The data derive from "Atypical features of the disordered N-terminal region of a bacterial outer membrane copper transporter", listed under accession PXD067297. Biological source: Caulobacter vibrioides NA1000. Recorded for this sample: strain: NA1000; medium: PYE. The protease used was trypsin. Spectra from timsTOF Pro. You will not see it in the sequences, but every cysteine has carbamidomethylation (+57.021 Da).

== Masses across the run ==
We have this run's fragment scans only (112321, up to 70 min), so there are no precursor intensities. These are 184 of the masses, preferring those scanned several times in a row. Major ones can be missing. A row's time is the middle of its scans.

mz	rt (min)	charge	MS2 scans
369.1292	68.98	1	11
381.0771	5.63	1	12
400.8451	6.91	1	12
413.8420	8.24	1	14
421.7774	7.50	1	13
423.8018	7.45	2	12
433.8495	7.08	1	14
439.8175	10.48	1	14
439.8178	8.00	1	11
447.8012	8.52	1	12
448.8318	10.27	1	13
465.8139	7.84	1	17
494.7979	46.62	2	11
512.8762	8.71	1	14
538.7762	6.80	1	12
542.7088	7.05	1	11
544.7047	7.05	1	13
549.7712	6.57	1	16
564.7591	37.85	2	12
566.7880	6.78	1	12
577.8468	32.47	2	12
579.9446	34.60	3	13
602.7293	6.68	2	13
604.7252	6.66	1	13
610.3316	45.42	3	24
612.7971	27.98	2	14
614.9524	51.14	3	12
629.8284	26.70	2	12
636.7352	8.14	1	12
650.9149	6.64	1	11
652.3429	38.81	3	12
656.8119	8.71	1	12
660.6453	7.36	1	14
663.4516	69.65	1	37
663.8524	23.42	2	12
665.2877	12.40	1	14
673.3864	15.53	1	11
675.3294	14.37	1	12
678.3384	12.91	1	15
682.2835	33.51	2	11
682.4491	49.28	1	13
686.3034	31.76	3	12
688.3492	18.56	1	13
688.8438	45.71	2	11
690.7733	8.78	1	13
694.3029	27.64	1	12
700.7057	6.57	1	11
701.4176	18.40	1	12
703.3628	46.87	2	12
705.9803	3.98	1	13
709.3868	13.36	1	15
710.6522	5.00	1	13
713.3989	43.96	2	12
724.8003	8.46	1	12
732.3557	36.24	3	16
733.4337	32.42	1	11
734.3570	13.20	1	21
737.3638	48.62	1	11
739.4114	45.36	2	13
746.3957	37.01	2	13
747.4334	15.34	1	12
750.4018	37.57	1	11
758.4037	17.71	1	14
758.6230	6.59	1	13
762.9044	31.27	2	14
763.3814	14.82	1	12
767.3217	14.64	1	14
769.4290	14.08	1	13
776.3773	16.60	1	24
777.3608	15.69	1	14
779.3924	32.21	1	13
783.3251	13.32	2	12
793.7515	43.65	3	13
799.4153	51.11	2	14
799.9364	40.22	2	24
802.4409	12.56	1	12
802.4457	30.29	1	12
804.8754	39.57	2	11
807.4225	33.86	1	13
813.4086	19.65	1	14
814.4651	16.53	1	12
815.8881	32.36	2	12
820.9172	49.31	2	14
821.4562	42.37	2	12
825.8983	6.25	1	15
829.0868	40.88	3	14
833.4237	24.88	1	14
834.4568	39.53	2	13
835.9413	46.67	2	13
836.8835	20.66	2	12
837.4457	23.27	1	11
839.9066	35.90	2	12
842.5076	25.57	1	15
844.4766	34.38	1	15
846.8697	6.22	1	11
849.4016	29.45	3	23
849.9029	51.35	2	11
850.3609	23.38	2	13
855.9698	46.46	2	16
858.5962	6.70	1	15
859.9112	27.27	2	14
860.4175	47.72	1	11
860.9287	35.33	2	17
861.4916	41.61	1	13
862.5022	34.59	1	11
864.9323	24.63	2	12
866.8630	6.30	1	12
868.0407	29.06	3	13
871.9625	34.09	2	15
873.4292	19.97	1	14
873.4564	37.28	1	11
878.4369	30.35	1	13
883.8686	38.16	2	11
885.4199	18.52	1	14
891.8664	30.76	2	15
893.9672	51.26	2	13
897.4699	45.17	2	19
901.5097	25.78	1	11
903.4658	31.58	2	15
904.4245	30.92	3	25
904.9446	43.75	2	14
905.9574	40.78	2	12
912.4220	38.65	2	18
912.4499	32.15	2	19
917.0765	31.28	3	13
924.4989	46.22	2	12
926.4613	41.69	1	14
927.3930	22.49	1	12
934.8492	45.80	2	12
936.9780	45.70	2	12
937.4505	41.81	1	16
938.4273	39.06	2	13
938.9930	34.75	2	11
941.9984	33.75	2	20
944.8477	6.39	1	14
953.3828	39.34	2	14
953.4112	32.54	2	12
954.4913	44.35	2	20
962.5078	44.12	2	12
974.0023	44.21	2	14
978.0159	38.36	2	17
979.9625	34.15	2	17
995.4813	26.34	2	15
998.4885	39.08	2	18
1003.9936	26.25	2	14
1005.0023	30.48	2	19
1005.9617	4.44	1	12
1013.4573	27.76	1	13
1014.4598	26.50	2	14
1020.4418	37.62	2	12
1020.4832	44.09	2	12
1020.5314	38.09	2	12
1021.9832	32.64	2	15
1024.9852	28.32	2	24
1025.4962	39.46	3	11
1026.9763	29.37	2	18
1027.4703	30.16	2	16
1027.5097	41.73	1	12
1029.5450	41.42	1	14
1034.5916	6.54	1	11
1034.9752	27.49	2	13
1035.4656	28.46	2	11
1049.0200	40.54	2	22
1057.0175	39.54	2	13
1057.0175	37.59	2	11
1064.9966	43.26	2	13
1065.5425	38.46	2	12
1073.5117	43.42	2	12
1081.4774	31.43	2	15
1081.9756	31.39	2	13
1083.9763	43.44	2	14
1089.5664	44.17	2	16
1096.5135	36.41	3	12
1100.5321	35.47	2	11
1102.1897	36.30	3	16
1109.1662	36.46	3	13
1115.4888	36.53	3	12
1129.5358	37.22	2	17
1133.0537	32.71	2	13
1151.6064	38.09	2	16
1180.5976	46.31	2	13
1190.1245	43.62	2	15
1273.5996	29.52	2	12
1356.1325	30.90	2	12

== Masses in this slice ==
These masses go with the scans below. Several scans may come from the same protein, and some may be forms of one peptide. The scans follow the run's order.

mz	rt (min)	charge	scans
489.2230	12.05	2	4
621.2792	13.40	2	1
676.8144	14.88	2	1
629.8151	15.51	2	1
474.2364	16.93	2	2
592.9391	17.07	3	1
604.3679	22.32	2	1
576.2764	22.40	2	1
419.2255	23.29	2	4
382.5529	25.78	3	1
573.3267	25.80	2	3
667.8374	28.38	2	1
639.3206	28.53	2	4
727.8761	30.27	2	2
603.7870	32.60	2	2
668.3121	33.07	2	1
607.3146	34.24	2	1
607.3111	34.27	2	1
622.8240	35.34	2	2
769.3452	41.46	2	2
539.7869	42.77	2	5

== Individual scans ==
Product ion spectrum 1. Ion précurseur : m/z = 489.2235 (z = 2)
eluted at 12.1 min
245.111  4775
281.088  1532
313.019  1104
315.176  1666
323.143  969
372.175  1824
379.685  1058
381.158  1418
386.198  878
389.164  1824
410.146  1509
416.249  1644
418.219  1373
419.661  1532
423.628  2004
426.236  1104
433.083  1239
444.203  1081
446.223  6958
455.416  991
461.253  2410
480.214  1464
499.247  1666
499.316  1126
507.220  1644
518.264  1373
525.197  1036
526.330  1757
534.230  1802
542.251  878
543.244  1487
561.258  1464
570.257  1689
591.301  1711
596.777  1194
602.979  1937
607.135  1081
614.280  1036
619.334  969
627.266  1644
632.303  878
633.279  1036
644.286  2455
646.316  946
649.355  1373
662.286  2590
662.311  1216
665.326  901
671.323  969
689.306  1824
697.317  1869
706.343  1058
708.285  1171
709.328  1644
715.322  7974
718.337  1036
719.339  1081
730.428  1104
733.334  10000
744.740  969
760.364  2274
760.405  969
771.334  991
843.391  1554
Top candidate: TDKTDTAPE [0.95]
From: Uncharacterized protein (CCNA_01079, A0A0H3C8K8)
Fragment assignments:
245.111  y2
633.279  y6
446.223  b4
561.258  b5
662.311  b6
733.334  b7
372.175  y7-H2O++
543.244  b5-H2O
644.286  b6-H2O
323.143  b6-NH3++
715.322  b7-H2O
480.214  prec-H2O++

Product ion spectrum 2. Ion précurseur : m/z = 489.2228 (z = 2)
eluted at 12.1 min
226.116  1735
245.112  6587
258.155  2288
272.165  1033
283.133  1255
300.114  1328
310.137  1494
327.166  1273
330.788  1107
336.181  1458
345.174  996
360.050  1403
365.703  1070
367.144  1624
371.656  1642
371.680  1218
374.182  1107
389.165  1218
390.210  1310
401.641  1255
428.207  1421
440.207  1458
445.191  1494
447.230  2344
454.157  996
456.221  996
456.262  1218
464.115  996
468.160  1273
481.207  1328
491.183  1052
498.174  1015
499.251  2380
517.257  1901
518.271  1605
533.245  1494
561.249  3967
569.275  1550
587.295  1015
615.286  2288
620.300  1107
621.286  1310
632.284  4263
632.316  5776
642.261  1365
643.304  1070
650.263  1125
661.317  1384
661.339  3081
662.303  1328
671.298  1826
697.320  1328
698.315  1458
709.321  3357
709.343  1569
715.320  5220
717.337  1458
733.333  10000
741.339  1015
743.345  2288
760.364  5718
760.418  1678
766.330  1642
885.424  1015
The same precursor as scan 1 and at about the same time. The peaks in common include scan 1's b5, b7 and y2.
Top candidate: TDKTDTAPE [0.98]
From: Uncharacterized protein (CCNA_01079, A0A0H3C8K8)
Fragment assignments:
245.112  y2
345.174  b3
561.249  b5
733.333  b7
327.166  b3-H2O
715.320  b7-H2O
389.165  internal TDTA

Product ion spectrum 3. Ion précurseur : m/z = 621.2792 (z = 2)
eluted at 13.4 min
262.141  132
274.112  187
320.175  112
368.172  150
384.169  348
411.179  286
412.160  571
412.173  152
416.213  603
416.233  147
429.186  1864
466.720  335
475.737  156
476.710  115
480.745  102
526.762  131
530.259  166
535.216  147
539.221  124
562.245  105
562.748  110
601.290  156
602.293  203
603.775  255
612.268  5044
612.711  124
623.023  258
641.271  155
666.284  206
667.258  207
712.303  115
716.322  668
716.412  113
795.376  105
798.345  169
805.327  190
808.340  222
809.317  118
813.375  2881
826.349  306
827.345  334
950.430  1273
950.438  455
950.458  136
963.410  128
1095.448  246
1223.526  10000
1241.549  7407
Top candidate: QYHPDANPGDK [0.99]
From: DnaJ-class molecular chaperone (CCNA_02860, A0A0H3CBN0)
Fragment assignments:
262.141  y2
416.213  y4
530.259  y5
601.290  y6
716.322  y7
813.375  y8
950.430  y9
429.186  b3
641.271  b5
712.303  b6
826.349  b7
1095.448  b10
795.376  y8-H2O
466.720  y9-H2O++
411.179  b3-H2O
412.160  b3-NH3
808.340  b7-H2O
809.317  b7-NH3
963.410  b9-NH3
539.221  b10-H2O++
612.268  prec-H2O++
1241.549  prec

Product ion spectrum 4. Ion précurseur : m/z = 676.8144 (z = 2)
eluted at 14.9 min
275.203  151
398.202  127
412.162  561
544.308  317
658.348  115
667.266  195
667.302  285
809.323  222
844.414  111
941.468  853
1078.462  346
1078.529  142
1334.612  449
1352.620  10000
Top candidate: (pyro)-QYHPDANPGDKK [0.99]
From: DnaJ-class molecular chaperone (CCNA_02860, A0A0H3CBN0)
Fragment assignments:
544.308  y5
658.348  y6
844.414  y8
941.468  y9
1078.529  y10
412.162  b3
809.323  b7
1352.620  prec

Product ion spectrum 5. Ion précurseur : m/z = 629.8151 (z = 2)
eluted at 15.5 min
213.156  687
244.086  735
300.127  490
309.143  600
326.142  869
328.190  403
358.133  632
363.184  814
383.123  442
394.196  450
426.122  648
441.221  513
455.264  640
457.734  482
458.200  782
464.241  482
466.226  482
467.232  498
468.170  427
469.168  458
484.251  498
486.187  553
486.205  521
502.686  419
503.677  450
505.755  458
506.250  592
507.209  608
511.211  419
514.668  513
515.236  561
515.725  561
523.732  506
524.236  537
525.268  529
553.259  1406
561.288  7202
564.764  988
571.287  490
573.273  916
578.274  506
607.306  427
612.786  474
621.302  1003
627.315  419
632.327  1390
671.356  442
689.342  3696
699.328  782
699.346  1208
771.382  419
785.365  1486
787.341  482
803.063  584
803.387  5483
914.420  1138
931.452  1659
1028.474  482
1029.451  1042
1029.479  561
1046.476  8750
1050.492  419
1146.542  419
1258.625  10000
Top candidate: LVDQNGAPTSEK [0.99]
From: SCO1/SenC family protein (CCNA_00249, A0A0H3C446)
Fragment assignments:
363.184  y3
464.241  y4
561.288  y5
632.327  y6
689.342  y7
803.387  y8
931.452  y9
466.226  y9++
1046.476  y10
523.732  y10++
573.273  y11++
213.156  b2
328.190  b3
627.315  b6
785.365  y8-H2O
914.420  y9-NH3
1028.474  y10-H2O
1029.451  y10-NH3
515.236  y10-NH3++
564.764  y11-NH3++
553.259  b5-NH3
621.302  prec-NH3++
1258.625  prec
300.127  internal QNG
358.133  internal DQN
524.236  y10++ isotope
1029.479  y10-H2O isotope

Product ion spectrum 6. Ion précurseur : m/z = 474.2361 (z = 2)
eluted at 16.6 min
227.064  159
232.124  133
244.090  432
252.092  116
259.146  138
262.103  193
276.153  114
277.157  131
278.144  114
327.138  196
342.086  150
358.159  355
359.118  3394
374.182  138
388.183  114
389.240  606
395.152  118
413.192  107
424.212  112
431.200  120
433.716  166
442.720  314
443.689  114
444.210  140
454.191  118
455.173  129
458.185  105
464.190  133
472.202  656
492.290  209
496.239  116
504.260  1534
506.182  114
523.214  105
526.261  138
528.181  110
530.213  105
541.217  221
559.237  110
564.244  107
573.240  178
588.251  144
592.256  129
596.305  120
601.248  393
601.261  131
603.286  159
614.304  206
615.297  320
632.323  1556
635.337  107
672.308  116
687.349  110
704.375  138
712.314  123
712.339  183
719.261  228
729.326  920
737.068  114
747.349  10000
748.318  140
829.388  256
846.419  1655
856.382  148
Top candidate: TVDQDLEK [0.99]
From: DnaJ-class molecular chaperone (CCNA_02860, A0A0H3CBN0)
Fragment assignments:
276.153  y2
389.240  y3
504.260  y4
632.323  y5
747.349  y6
374.182  y6++
846.419  y7
444.210  b4
559.237  b5
672.308  b6
614.304  y5-H2O
615.297  y5-NH3
829.388  y7-NH3
541.217  b5-H2O
244.090  internal DQ
358.159  internal DLE
359.118  internal DQD
458.185  internal VDQD
472.202  internal DQDL

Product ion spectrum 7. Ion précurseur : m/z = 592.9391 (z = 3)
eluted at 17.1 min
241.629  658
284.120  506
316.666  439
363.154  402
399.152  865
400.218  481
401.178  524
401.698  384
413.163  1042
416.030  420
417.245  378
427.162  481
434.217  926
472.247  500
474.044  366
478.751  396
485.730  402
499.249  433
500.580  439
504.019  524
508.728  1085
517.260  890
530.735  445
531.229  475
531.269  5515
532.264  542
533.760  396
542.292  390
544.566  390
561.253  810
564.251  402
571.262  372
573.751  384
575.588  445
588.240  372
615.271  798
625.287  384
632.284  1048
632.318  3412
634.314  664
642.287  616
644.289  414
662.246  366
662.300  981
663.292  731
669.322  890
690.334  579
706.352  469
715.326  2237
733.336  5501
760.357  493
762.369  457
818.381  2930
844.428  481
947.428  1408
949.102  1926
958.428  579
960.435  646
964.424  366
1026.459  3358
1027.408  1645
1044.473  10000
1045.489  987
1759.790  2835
Against scan 1, the neutral mass is about 799.36 Da heavier. The peaks in common include scan 1's b5, b6 and b7. Moved by the same mass: scan 1's y2 to 1044.473 (y9 here).
Top candidate: TDKTDTAPEGETPMQR [0.99]
From: Uncharacterized protein (CCNA_01079, A0A0H3C8K8)
Fragment assignments:
434.217  y3
531.269  y4
632.318  y5
316.666  y5++
818.381  y7
947.428  y8
1044.473  y9
561.253  b5
662.300  b6
733.336  b7
508.728  b10++
401.178  y7-NH3++
1026.459  y9-H2O
644.289  b6-H2O
715.326  b7-H2O
564.251  b11-H2O++
663.292  b13-H2O++
413.163  internal PEGE

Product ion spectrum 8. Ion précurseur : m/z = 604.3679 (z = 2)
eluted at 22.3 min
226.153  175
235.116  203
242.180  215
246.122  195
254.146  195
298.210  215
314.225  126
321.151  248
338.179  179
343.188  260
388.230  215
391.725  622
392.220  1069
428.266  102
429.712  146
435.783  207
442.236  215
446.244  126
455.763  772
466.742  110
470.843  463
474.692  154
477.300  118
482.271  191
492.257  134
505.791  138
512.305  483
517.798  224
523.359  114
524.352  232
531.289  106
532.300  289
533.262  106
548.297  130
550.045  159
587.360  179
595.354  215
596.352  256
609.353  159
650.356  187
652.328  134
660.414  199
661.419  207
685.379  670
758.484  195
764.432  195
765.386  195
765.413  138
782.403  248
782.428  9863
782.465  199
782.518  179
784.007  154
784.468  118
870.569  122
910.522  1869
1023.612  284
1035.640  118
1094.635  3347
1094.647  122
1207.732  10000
Top candidate: LAIKPHPIYR [0.99]
From: DnaJ-class molecular chaperone (CCNA_02860, A0A0H3CBN0)
Fragment assignments:
338.179  y2
685.379  y5
343.188  y5++
782.428  y6
391.725  y6++
910.522  y7
455.763  y7++
1023.612  y8
512.305  y8++
1094.647  y9
298.210  b3
523.359  b5
660.414  b6
870.569  b8
435.783  b8++
321.151  y2-NH3
531.289  y4-NH3
765.413  y6-NH3
595.354  prec-H2O++
1207.732  prec
226.153  internal KP
235.116  internal PH

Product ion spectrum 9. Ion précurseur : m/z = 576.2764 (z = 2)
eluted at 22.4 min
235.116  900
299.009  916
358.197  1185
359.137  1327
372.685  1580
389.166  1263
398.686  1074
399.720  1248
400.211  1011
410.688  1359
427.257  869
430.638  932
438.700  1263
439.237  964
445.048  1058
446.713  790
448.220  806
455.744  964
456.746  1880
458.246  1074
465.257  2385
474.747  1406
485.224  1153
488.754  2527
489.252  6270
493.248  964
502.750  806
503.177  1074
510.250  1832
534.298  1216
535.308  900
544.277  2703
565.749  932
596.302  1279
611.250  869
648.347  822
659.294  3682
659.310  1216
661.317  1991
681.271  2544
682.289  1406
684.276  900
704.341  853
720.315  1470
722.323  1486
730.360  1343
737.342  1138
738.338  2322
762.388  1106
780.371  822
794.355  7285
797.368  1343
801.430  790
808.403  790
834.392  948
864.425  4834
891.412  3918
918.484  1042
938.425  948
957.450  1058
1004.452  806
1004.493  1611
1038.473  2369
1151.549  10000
Top candidate: LGANHPM(ox)GPLE [0.99]
From: 3-hydroxybutyryl-CoA dehydrogenase (CCNA_00752, A0A0H3C7Q1)
Fragment assignments:
358.197  y3
659.310  y6
398.686  y7++
1038.473  y10
493.248  b5
737.342  b7
794.355  b8
891.412  b9
1004.493  b10
502.750  b10++
720.315  b7-NH3
730.360  b8-CH4SO
389.166  b8-NH3++
465.257  a5
544.277  prec-CH4SO++
1151.549  prec

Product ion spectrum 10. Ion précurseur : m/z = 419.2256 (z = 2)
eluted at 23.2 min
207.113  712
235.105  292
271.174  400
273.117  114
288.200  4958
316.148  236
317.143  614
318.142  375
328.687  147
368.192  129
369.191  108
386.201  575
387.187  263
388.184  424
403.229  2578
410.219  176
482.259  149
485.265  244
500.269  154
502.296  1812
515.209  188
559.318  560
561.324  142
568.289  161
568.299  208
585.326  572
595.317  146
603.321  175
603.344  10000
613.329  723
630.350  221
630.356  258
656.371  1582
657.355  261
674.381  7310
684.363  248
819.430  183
Top candidate: none found

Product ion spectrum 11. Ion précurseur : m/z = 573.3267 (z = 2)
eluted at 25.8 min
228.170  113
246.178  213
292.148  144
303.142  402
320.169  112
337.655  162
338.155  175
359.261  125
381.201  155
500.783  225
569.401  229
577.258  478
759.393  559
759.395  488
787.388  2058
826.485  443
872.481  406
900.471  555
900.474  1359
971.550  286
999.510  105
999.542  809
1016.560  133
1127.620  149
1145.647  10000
Top candidate: YRPCPLLVK [0.99]
From: 3-hydroxybutyryl-CoA dehydrogenase (CCNA_00752, A0A0H3C7Q1)
Fragment assignments:
246.178  y2
359.261  y3
569.401  y5
826.485  y7
320.169  b2
577.258  b4
337.655  b5++
787.388  b6
900.474  b7
999.542  b8
228.170  y2-H2O
303.142  b2-NH3
759.395  a6
872.481  a7
971.550  a8
1145.647  prec

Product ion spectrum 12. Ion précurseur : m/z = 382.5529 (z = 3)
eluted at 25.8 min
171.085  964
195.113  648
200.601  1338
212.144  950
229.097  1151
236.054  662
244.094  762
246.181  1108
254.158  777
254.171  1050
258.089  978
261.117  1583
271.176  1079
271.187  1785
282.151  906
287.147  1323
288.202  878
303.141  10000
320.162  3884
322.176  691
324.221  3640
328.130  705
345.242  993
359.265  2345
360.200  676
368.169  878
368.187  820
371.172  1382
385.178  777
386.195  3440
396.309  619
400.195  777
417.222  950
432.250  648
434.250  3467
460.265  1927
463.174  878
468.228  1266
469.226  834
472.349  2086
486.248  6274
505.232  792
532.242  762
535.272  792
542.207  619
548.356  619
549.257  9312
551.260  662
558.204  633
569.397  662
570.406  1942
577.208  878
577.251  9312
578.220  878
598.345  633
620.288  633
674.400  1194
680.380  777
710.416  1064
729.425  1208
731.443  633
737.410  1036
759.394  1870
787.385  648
The same neutral mass as scan 11, in a different charge state and at about the same time. Shared peaks include scan 11's b4, b6, y2, y3 and y5.
Top candidate: YRPCPLLVK [0.98]
From: 3-hydroxybutyryl-CoA dehydrogenase (CCNA_00752, A0A0H3C7Q1)
Fragment assignments:
246.181  y2
359.265  y3
472.349  y4
569.397  y5
729.425  y6
417.222  b3
577.251  b4
787.385  b6
303.141  b2-NH3
400.195  b3-NH3
200.601  b3-NH3++
549.257  a4
759.394  a6
371.172  internal CPL
468.228  internal PCPL
680.380  internal PCPLLV

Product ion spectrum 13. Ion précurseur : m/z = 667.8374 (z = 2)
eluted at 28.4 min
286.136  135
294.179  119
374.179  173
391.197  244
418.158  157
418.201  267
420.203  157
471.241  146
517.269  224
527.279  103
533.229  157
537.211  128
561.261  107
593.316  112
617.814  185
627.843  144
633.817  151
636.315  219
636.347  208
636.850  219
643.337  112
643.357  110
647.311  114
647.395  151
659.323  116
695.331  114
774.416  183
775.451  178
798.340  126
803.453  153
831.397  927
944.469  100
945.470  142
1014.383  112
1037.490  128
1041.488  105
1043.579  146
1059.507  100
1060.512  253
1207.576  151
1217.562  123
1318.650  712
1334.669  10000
Top candidate: KFDLGQIDADGR [0.90]
From: DnaJ-class molecular chaperone (CCNA_02860, A0A0H3CBN0)
Fragment assignments:
418.201  y4
533.229  y5
831.397  y8
944.469  y9
1059.507  y10
391.197  b3
1041.488  y10-H2O
659.323  prec-NH3++
1334.669  prec

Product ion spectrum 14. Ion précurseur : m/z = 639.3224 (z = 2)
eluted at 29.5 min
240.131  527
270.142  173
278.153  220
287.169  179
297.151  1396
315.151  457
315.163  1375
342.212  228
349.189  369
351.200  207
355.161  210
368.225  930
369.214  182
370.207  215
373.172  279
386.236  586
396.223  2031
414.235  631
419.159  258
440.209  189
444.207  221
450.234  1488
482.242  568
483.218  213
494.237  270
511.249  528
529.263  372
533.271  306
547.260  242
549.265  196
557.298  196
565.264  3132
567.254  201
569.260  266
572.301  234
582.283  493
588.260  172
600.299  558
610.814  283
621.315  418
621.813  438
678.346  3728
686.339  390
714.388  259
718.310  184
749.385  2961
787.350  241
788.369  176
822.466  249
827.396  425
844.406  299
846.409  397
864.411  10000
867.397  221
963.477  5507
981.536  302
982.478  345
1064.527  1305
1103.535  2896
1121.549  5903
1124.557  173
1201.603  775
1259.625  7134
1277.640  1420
Top candidate: GVGTVDAIDTAMK [0.99]
From: 3-hydroxybutyryl-CoA dehydrogenase (CCNA_00752, A0A0H3C7Q1)
Fragment assignments:
278.153  y2
349.189  y3
450.234  y4
565.264  y5
678.346  y6
749.385  y7
864.411  y8
963.477  y9
482.242  y9++
1064.527  y10
1121.549  y11
610.814  y12++
315.163  b4
414.235  b5
529.263  b6
600.299  b7
547.260  y5-H2O
846.409  y8-H2O
1103.535  y11-H2O
297.151  b4-H2O
396.223  b5-H2O
511.249  b6-H2O
582.283  b7-H2O
982.478  b11-H2O
287.169  a4
386.236  a5
572.301  a7
1277.640  prec
373.172  internal GTVD
419.159  internal DTAM

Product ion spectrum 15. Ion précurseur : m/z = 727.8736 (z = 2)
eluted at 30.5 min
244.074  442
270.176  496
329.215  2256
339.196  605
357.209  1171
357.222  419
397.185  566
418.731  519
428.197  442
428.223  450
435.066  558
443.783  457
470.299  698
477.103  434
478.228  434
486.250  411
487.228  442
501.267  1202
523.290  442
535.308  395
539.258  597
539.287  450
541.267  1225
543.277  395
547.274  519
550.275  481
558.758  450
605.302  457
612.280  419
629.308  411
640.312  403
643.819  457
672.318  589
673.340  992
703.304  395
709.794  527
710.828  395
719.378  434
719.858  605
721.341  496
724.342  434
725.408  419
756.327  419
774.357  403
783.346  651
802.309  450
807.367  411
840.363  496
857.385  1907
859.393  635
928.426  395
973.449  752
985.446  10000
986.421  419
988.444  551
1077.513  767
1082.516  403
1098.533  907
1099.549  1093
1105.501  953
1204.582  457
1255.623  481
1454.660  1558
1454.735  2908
Top candidate: TVGVIGAGQMGSGIAH [0.90]
From: 3-hydroxybutyryl-CoA dehydrogenase (CCNA_00752, A0A0H3C7Q1)
Fragment assignments:
541.267  y6
672.318  y7
857.385  y9
928.426  y10
985.446  y11
1098.533  y12
357.209  b4
470.299  b5
783.346  y8-NH3
840.363  y9-NH3
339.196  b4-H2O
329.215  a4
1454.735  prec

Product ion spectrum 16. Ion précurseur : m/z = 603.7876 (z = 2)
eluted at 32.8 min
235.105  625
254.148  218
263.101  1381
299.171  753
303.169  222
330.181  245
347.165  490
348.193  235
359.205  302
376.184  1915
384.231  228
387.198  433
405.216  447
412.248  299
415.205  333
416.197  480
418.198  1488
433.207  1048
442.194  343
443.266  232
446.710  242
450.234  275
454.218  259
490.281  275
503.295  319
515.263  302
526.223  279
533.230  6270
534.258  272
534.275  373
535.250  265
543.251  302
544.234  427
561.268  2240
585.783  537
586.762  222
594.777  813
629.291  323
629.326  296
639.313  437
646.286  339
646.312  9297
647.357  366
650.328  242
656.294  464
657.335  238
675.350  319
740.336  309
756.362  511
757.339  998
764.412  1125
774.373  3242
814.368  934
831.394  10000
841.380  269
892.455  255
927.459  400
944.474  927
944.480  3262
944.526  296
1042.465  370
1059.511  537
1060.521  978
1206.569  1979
Against scan 13, this peptide measures about 128.10 Da lighter. The peaks in common include scan 13's y4, y5, y8, y9 and y10. Shifted by that mass: that scan's b3 to 263.101 (b2 here).
Top candidate: FDLGQIDADGR [0.99]
From: DnaJ-class molecular chaperone (CCNA_02860, A0A0H3CBN0)
Fragment assignments:
347.165  y3
418.198  y4
533.230  y5
646.312  y6
774.373  y7
831.394  y8
416.197  y8++
944.480  y9
1059.511  y10
263.101  b2
376.184  b3
433.207  b4
561.268  b5
629.291  y6-NH3
756.362  y7-H2O
757.339  y7-NH3
814.368  y8-NH3
927.459  y9-NH3
1042.465  y10-NH3
415.205  b4-H2O
543.251  b5-H2O
544.234  b5-NH3
657.335  b6-NH3
235.105  a2
348.193  a3
594.777  prec-H2O++
1206.569  prec
299.171  internal LGQ

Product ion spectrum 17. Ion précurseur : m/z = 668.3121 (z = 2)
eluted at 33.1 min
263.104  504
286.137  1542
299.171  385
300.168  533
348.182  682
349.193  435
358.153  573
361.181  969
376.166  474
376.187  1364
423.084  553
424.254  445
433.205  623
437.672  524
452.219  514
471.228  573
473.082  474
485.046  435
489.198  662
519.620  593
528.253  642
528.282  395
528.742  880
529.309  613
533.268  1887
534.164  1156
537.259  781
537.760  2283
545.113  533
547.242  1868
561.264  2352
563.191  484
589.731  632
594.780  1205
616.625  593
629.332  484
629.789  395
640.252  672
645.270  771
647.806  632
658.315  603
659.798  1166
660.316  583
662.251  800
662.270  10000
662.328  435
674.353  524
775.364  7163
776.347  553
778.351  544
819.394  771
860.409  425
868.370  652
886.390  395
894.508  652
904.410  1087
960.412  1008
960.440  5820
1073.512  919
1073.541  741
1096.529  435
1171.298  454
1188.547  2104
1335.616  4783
Compared with scan 16, this peptide measures about 129.05 Da heavier. Recurring here: that scan's b2, b3, b4 and b5. Moved by the same mass: scan 16's y4 to 547.242 (y5 here), y5 to 662.270 (y6 here), y6 to 775.364 (y7 here), y8 to 960.440 (y9 here), y9 to 1073.512 (y10 here).
Top candidate: FDLGQIDADGRE [0.99]
From: DnaJ-class molecular chaperone (CCNA_02860, A0A0H3CBN0)
Fragment assignments:
361.181  y3
547.242  y5
662.270  y6
775.364  y7
452.219  y8++
960.440  y9
1073.512  y10
537.259  y10++
263.104  b2
376.187  b3
433.205  b4
561.264  b5
674.353  b6
860.409  b8
1188.547  b11
594.780  b11++
886.390  y8-NH3
528.253  y10-H2O++
528.742  y10-NH3++
533.268  a5
659.798  prec-NH3++
1335.616  prec
286.137  internal DLG
299.171  internal LGQ

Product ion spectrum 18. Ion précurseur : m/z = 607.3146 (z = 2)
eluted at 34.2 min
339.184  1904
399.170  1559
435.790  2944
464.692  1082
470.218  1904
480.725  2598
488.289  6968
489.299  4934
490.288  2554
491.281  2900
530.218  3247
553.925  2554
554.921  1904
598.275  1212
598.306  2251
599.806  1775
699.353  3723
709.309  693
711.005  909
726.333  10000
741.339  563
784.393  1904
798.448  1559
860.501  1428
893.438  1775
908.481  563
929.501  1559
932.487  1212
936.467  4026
Top candidate: HFMNPVPLMK [0.99]
From: 3-hydroxybutyryl-CoA dehydrogenase (CCNA_00752, A0A0H3C7Q1)
Fragment assignments:
488.289  y4
798.448  y7
929.501  y8
530.218  b4
726.333  b6
936.467  b8
709.309  b6-NH3
908.481  a8
598.306  prec-H2O++

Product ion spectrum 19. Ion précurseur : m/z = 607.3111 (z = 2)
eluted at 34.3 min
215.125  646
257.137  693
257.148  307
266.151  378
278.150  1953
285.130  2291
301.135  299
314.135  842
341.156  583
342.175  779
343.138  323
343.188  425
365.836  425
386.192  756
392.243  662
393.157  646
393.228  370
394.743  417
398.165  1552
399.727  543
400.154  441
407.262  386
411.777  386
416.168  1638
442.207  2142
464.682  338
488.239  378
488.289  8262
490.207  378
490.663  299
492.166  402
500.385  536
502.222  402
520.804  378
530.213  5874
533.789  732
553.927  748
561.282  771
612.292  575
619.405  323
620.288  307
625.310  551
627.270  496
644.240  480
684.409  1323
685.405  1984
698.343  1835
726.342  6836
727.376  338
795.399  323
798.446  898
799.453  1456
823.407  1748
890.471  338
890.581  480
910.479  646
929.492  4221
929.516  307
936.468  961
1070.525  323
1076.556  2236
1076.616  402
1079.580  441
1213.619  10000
Same precursor as scan 18 and at about the same time. Shared peaks include that scan's b4, b6, b8, y4, y7 and y8.
Top candidate: HFMNPVPLMK [0.99]
From: 3-hydroxybutyryl-CoA dehydrogenase (CCNA_00752, A0A0H3C7Q1)
Fragment assignments:
278.150  y2
488.289  y4
684.409  y6
798.446  y7
399.727  y7++
929.492  y8
1076.556  y9
285.130  b2
416.168  b3
530.213  b4
627.270  b5
314.135  b5++
726.342  b6
823.407  b7
936.468  b8
398.165  b3-H2O
257.137  a2
502.222  a4
1213.619  prec
343.138  internal MNP
393.157  internal FMN
407.262  internal PVPL
442.207  internal MNPV
490.207  internal FMNP

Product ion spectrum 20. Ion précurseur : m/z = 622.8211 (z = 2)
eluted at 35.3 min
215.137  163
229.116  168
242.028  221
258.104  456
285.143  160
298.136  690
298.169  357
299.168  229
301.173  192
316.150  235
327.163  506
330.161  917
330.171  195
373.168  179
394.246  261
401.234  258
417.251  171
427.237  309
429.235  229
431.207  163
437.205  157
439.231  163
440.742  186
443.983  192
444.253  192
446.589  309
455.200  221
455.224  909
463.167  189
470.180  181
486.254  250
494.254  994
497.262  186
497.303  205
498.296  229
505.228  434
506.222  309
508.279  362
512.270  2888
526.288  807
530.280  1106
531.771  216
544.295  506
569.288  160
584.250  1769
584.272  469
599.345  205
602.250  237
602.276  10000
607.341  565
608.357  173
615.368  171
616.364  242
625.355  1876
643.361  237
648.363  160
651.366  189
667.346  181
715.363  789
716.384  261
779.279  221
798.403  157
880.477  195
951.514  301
Top candidate: TIDVTIPTGAQE [0.99]
From: DnaJ-class molecular chaperone (CCNA_02860, A0A0H3CBN0)
Fragment assignments:
505.228  y5
602.276  y6
715.363  y7
215.137  b2
330.161  b3
429.235  b4
530.280  b5
643.361  b6
258.104  y2-H2O
584.272  y6-H2O
798.403  y8-H2O
512.270  b5-H2O
625.355  b6-H2O
880.477  b9-H2O
951.514  b10-H2O
615.368  a6
229.116  internal ID
298.136  internal DVT-H2O
316.150  internal DVT
327.163  internal PTGA
455.224  internal PTGAQ

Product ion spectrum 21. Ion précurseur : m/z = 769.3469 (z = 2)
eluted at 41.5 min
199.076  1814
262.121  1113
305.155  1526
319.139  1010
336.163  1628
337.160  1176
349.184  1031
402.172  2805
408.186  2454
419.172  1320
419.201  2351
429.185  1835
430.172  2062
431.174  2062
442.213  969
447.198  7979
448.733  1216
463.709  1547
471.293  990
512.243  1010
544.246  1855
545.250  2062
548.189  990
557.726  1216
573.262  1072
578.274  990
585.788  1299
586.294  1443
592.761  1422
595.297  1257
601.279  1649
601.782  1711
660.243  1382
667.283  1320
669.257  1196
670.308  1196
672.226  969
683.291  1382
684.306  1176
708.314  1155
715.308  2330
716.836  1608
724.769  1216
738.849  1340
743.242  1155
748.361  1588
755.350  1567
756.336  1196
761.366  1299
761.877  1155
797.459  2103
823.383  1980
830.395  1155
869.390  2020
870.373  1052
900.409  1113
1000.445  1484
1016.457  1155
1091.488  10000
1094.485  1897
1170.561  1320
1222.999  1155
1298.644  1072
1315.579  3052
Top candidate: GFGGQPGNGPFNAGGFG [0.98]
From: DnaJ-class molecular chaperone (CCNA_02860, A0A0H3CBN0)
Fragment assignments:
408.186  y5
823.383  y9
1091.488  y12
262.121  b3
319.139  b4
447.198  b5
544.246  b6
601.279  b7
715.308  b8
869.390  b10
1016.457  b11
1315.579  b15
429.185  b5-H2O
430.172  b5-NH3
419.201  a5

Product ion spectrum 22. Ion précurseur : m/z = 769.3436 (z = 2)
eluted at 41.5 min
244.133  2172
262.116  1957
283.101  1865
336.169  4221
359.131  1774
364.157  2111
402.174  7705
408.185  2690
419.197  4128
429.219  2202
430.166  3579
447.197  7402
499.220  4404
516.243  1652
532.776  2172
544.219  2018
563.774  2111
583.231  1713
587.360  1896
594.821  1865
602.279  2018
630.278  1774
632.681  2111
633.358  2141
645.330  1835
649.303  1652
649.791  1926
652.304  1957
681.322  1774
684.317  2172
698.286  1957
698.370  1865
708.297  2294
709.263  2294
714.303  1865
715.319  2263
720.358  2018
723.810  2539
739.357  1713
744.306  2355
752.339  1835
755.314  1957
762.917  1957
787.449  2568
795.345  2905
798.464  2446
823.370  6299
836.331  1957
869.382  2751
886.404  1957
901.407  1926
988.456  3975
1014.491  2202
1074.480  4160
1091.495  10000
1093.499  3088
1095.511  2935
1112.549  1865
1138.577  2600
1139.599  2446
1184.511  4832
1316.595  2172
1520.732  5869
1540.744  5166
Same precursor as scan 21 and at about the same time. Shared peaks include that scan's b3, b5, b8, b10, y5, y9 and y12.
Top candidate: GFGGQPGNGPFNAGGFG [0.75]; something else [0.25]
From: DnaJ-class molecular chaperone (CCNA_02860, A0A0H3CBN0), if the peptide is right
Fragment assignments:
408.185  y5
823.370  y9
1091.495  y12
262.116  b3
447.197  b5
715.319  b8
869.382  b10
1074.480  y12-NH3
430.166  b5-NH3
698.286  b8-NH3
755.314  b9-NH3
1184.511  b13-NH3

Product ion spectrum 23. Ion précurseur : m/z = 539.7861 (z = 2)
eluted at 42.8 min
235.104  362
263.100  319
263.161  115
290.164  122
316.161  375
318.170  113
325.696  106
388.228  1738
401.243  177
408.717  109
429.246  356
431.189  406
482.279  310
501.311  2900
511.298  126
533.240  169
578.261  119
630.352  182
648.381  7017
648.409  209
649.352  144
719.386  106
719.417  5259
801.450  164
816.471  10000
Top candidate: DFPAFIVNR [0.99]
From: 3-hydroxybutyryl-CoA dehydrogenase (CCNA_00752, A0A0H3C7Q1)
Fragment assignments:
388.228  y3
501.311  y4
648.381  y5
719.417  y6
816.471  y7
482.279  y8++
263.100  b2
431.189  b4
578.261  b5
235.104  a2
429.246  internal PAFI

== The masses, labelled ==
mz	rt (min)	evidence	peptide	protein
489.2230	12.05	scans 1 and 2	TDKTDTAPE	Uncharacterized protein (A0A0H3C8K8)
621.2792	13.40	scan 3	QYHPDANPGDK	DnaJ-class molecular chaperone (A0A0H3CBN0)
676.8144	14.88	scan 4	(pyro)-QYHPDANPGDKK	DnaJ-class molecular chaperone (A0A0H3CBN0)
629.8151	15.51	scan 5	LVDQNGAPTSEK	SCO1/SenC family protein (A0A0H3C446)
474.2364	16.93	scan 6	TVDQDLEK	DnaJ-class molecular chaperone (A0A0H3CBN0)
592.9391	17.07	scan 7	TDKTDTAPEGETPMQR	Uncharacterized protein (A0A0H3C8K8)
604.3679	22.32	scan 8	LAIKPHPIYR	DnaJ-class molecular chaperone (A0A0H3CBN0)
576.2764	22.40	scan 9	LGANHPM(ox)GPLE	3-hydroxybutyryl-CoA dehydrogenase (A0A0H3C7Q1)
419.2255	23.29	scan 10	unknown	-
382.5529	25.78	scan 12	YRPCPLLVK	3-hydroxybutyryl-CoA dehydrogenase (A0A0H3C7Q1)
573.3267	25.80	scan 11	YRPCPLLVK	3-hydroxybutyryl-CoA dehydrogenase (A0A0H3C7Q1)
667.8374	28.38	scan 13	KFDLGQIDADGR	DnaJ-class molecular chaperone (A0A0H3CBN0)
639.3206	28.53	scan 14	GVGTVDAIDTAMK	3-hydroxybutyryl-CoA dehydrogenase (A0A0H3C7Q1)
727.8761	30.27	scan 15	TVGVIGAGQMGSGIAH	3-hydroxybutyryl-CoA dehydrogenase (A0A0H3C7Q1)
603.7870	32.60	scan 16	FDLGQIDADGR	DnaJ-class molecular chaperone (A0A0H3CBN0)
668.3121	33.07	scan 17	FDLGQIDADGRE	DnaJ-class molecular chaperone (A0A0H3CBN0)
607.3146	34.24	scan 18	HFMNPVPLMK	3-hydroxybutyryl-CoA dehydrogenase (A0A0H3C7Q1)
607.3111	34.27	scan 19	HFMNPVPLMK	3-hydroxybutyryl-CoA dehydrogenase (A0A0H3C7Q1)
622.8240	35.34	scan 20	TIDVTIPTGAQE	DnaJ-class molecular chaperone (A0A0H3CBN0)
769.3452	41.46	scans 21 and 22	GFGGQPGNGPFNAGGFG	DnaJ-class molecular chaperone (A0A0H3CBN0)
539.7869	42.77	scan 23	DFPAFIVNR	3-hydroxybutyryl-CoA dehydrogenase (A0A0H3C7Q1)

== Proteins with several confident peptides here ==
- Scans 1, 2 and 7: 2 peptides of Uncharacterized protein (CCNA_01079, A0A0H3C8K8). These scans cover residues 2-17 of its 58 residues.
- Scans 3, 4, 6, 8, 13, 16, 17, 20 and 21: 9 peptides of DnaJ-class molecular chaperone (CCNA_02860, A0A0H3CBN0). These scans cover residues 30-41, 64-76, 80-96, 173-184, 208-217 and 291-298 of its 314 residues. Scan 22 may belong here too.
- Scans 9, 11, 12, 14, 15, 18, 19 and 23: 6 peptides of 3-hydroxybutyryl-CoA dehydrogenase (CCNA_00752, A0A0H3C7Q1). These scans cover residues 6-21, 141-150, 184-192, 208-231 and 257-265 of its 292 residues.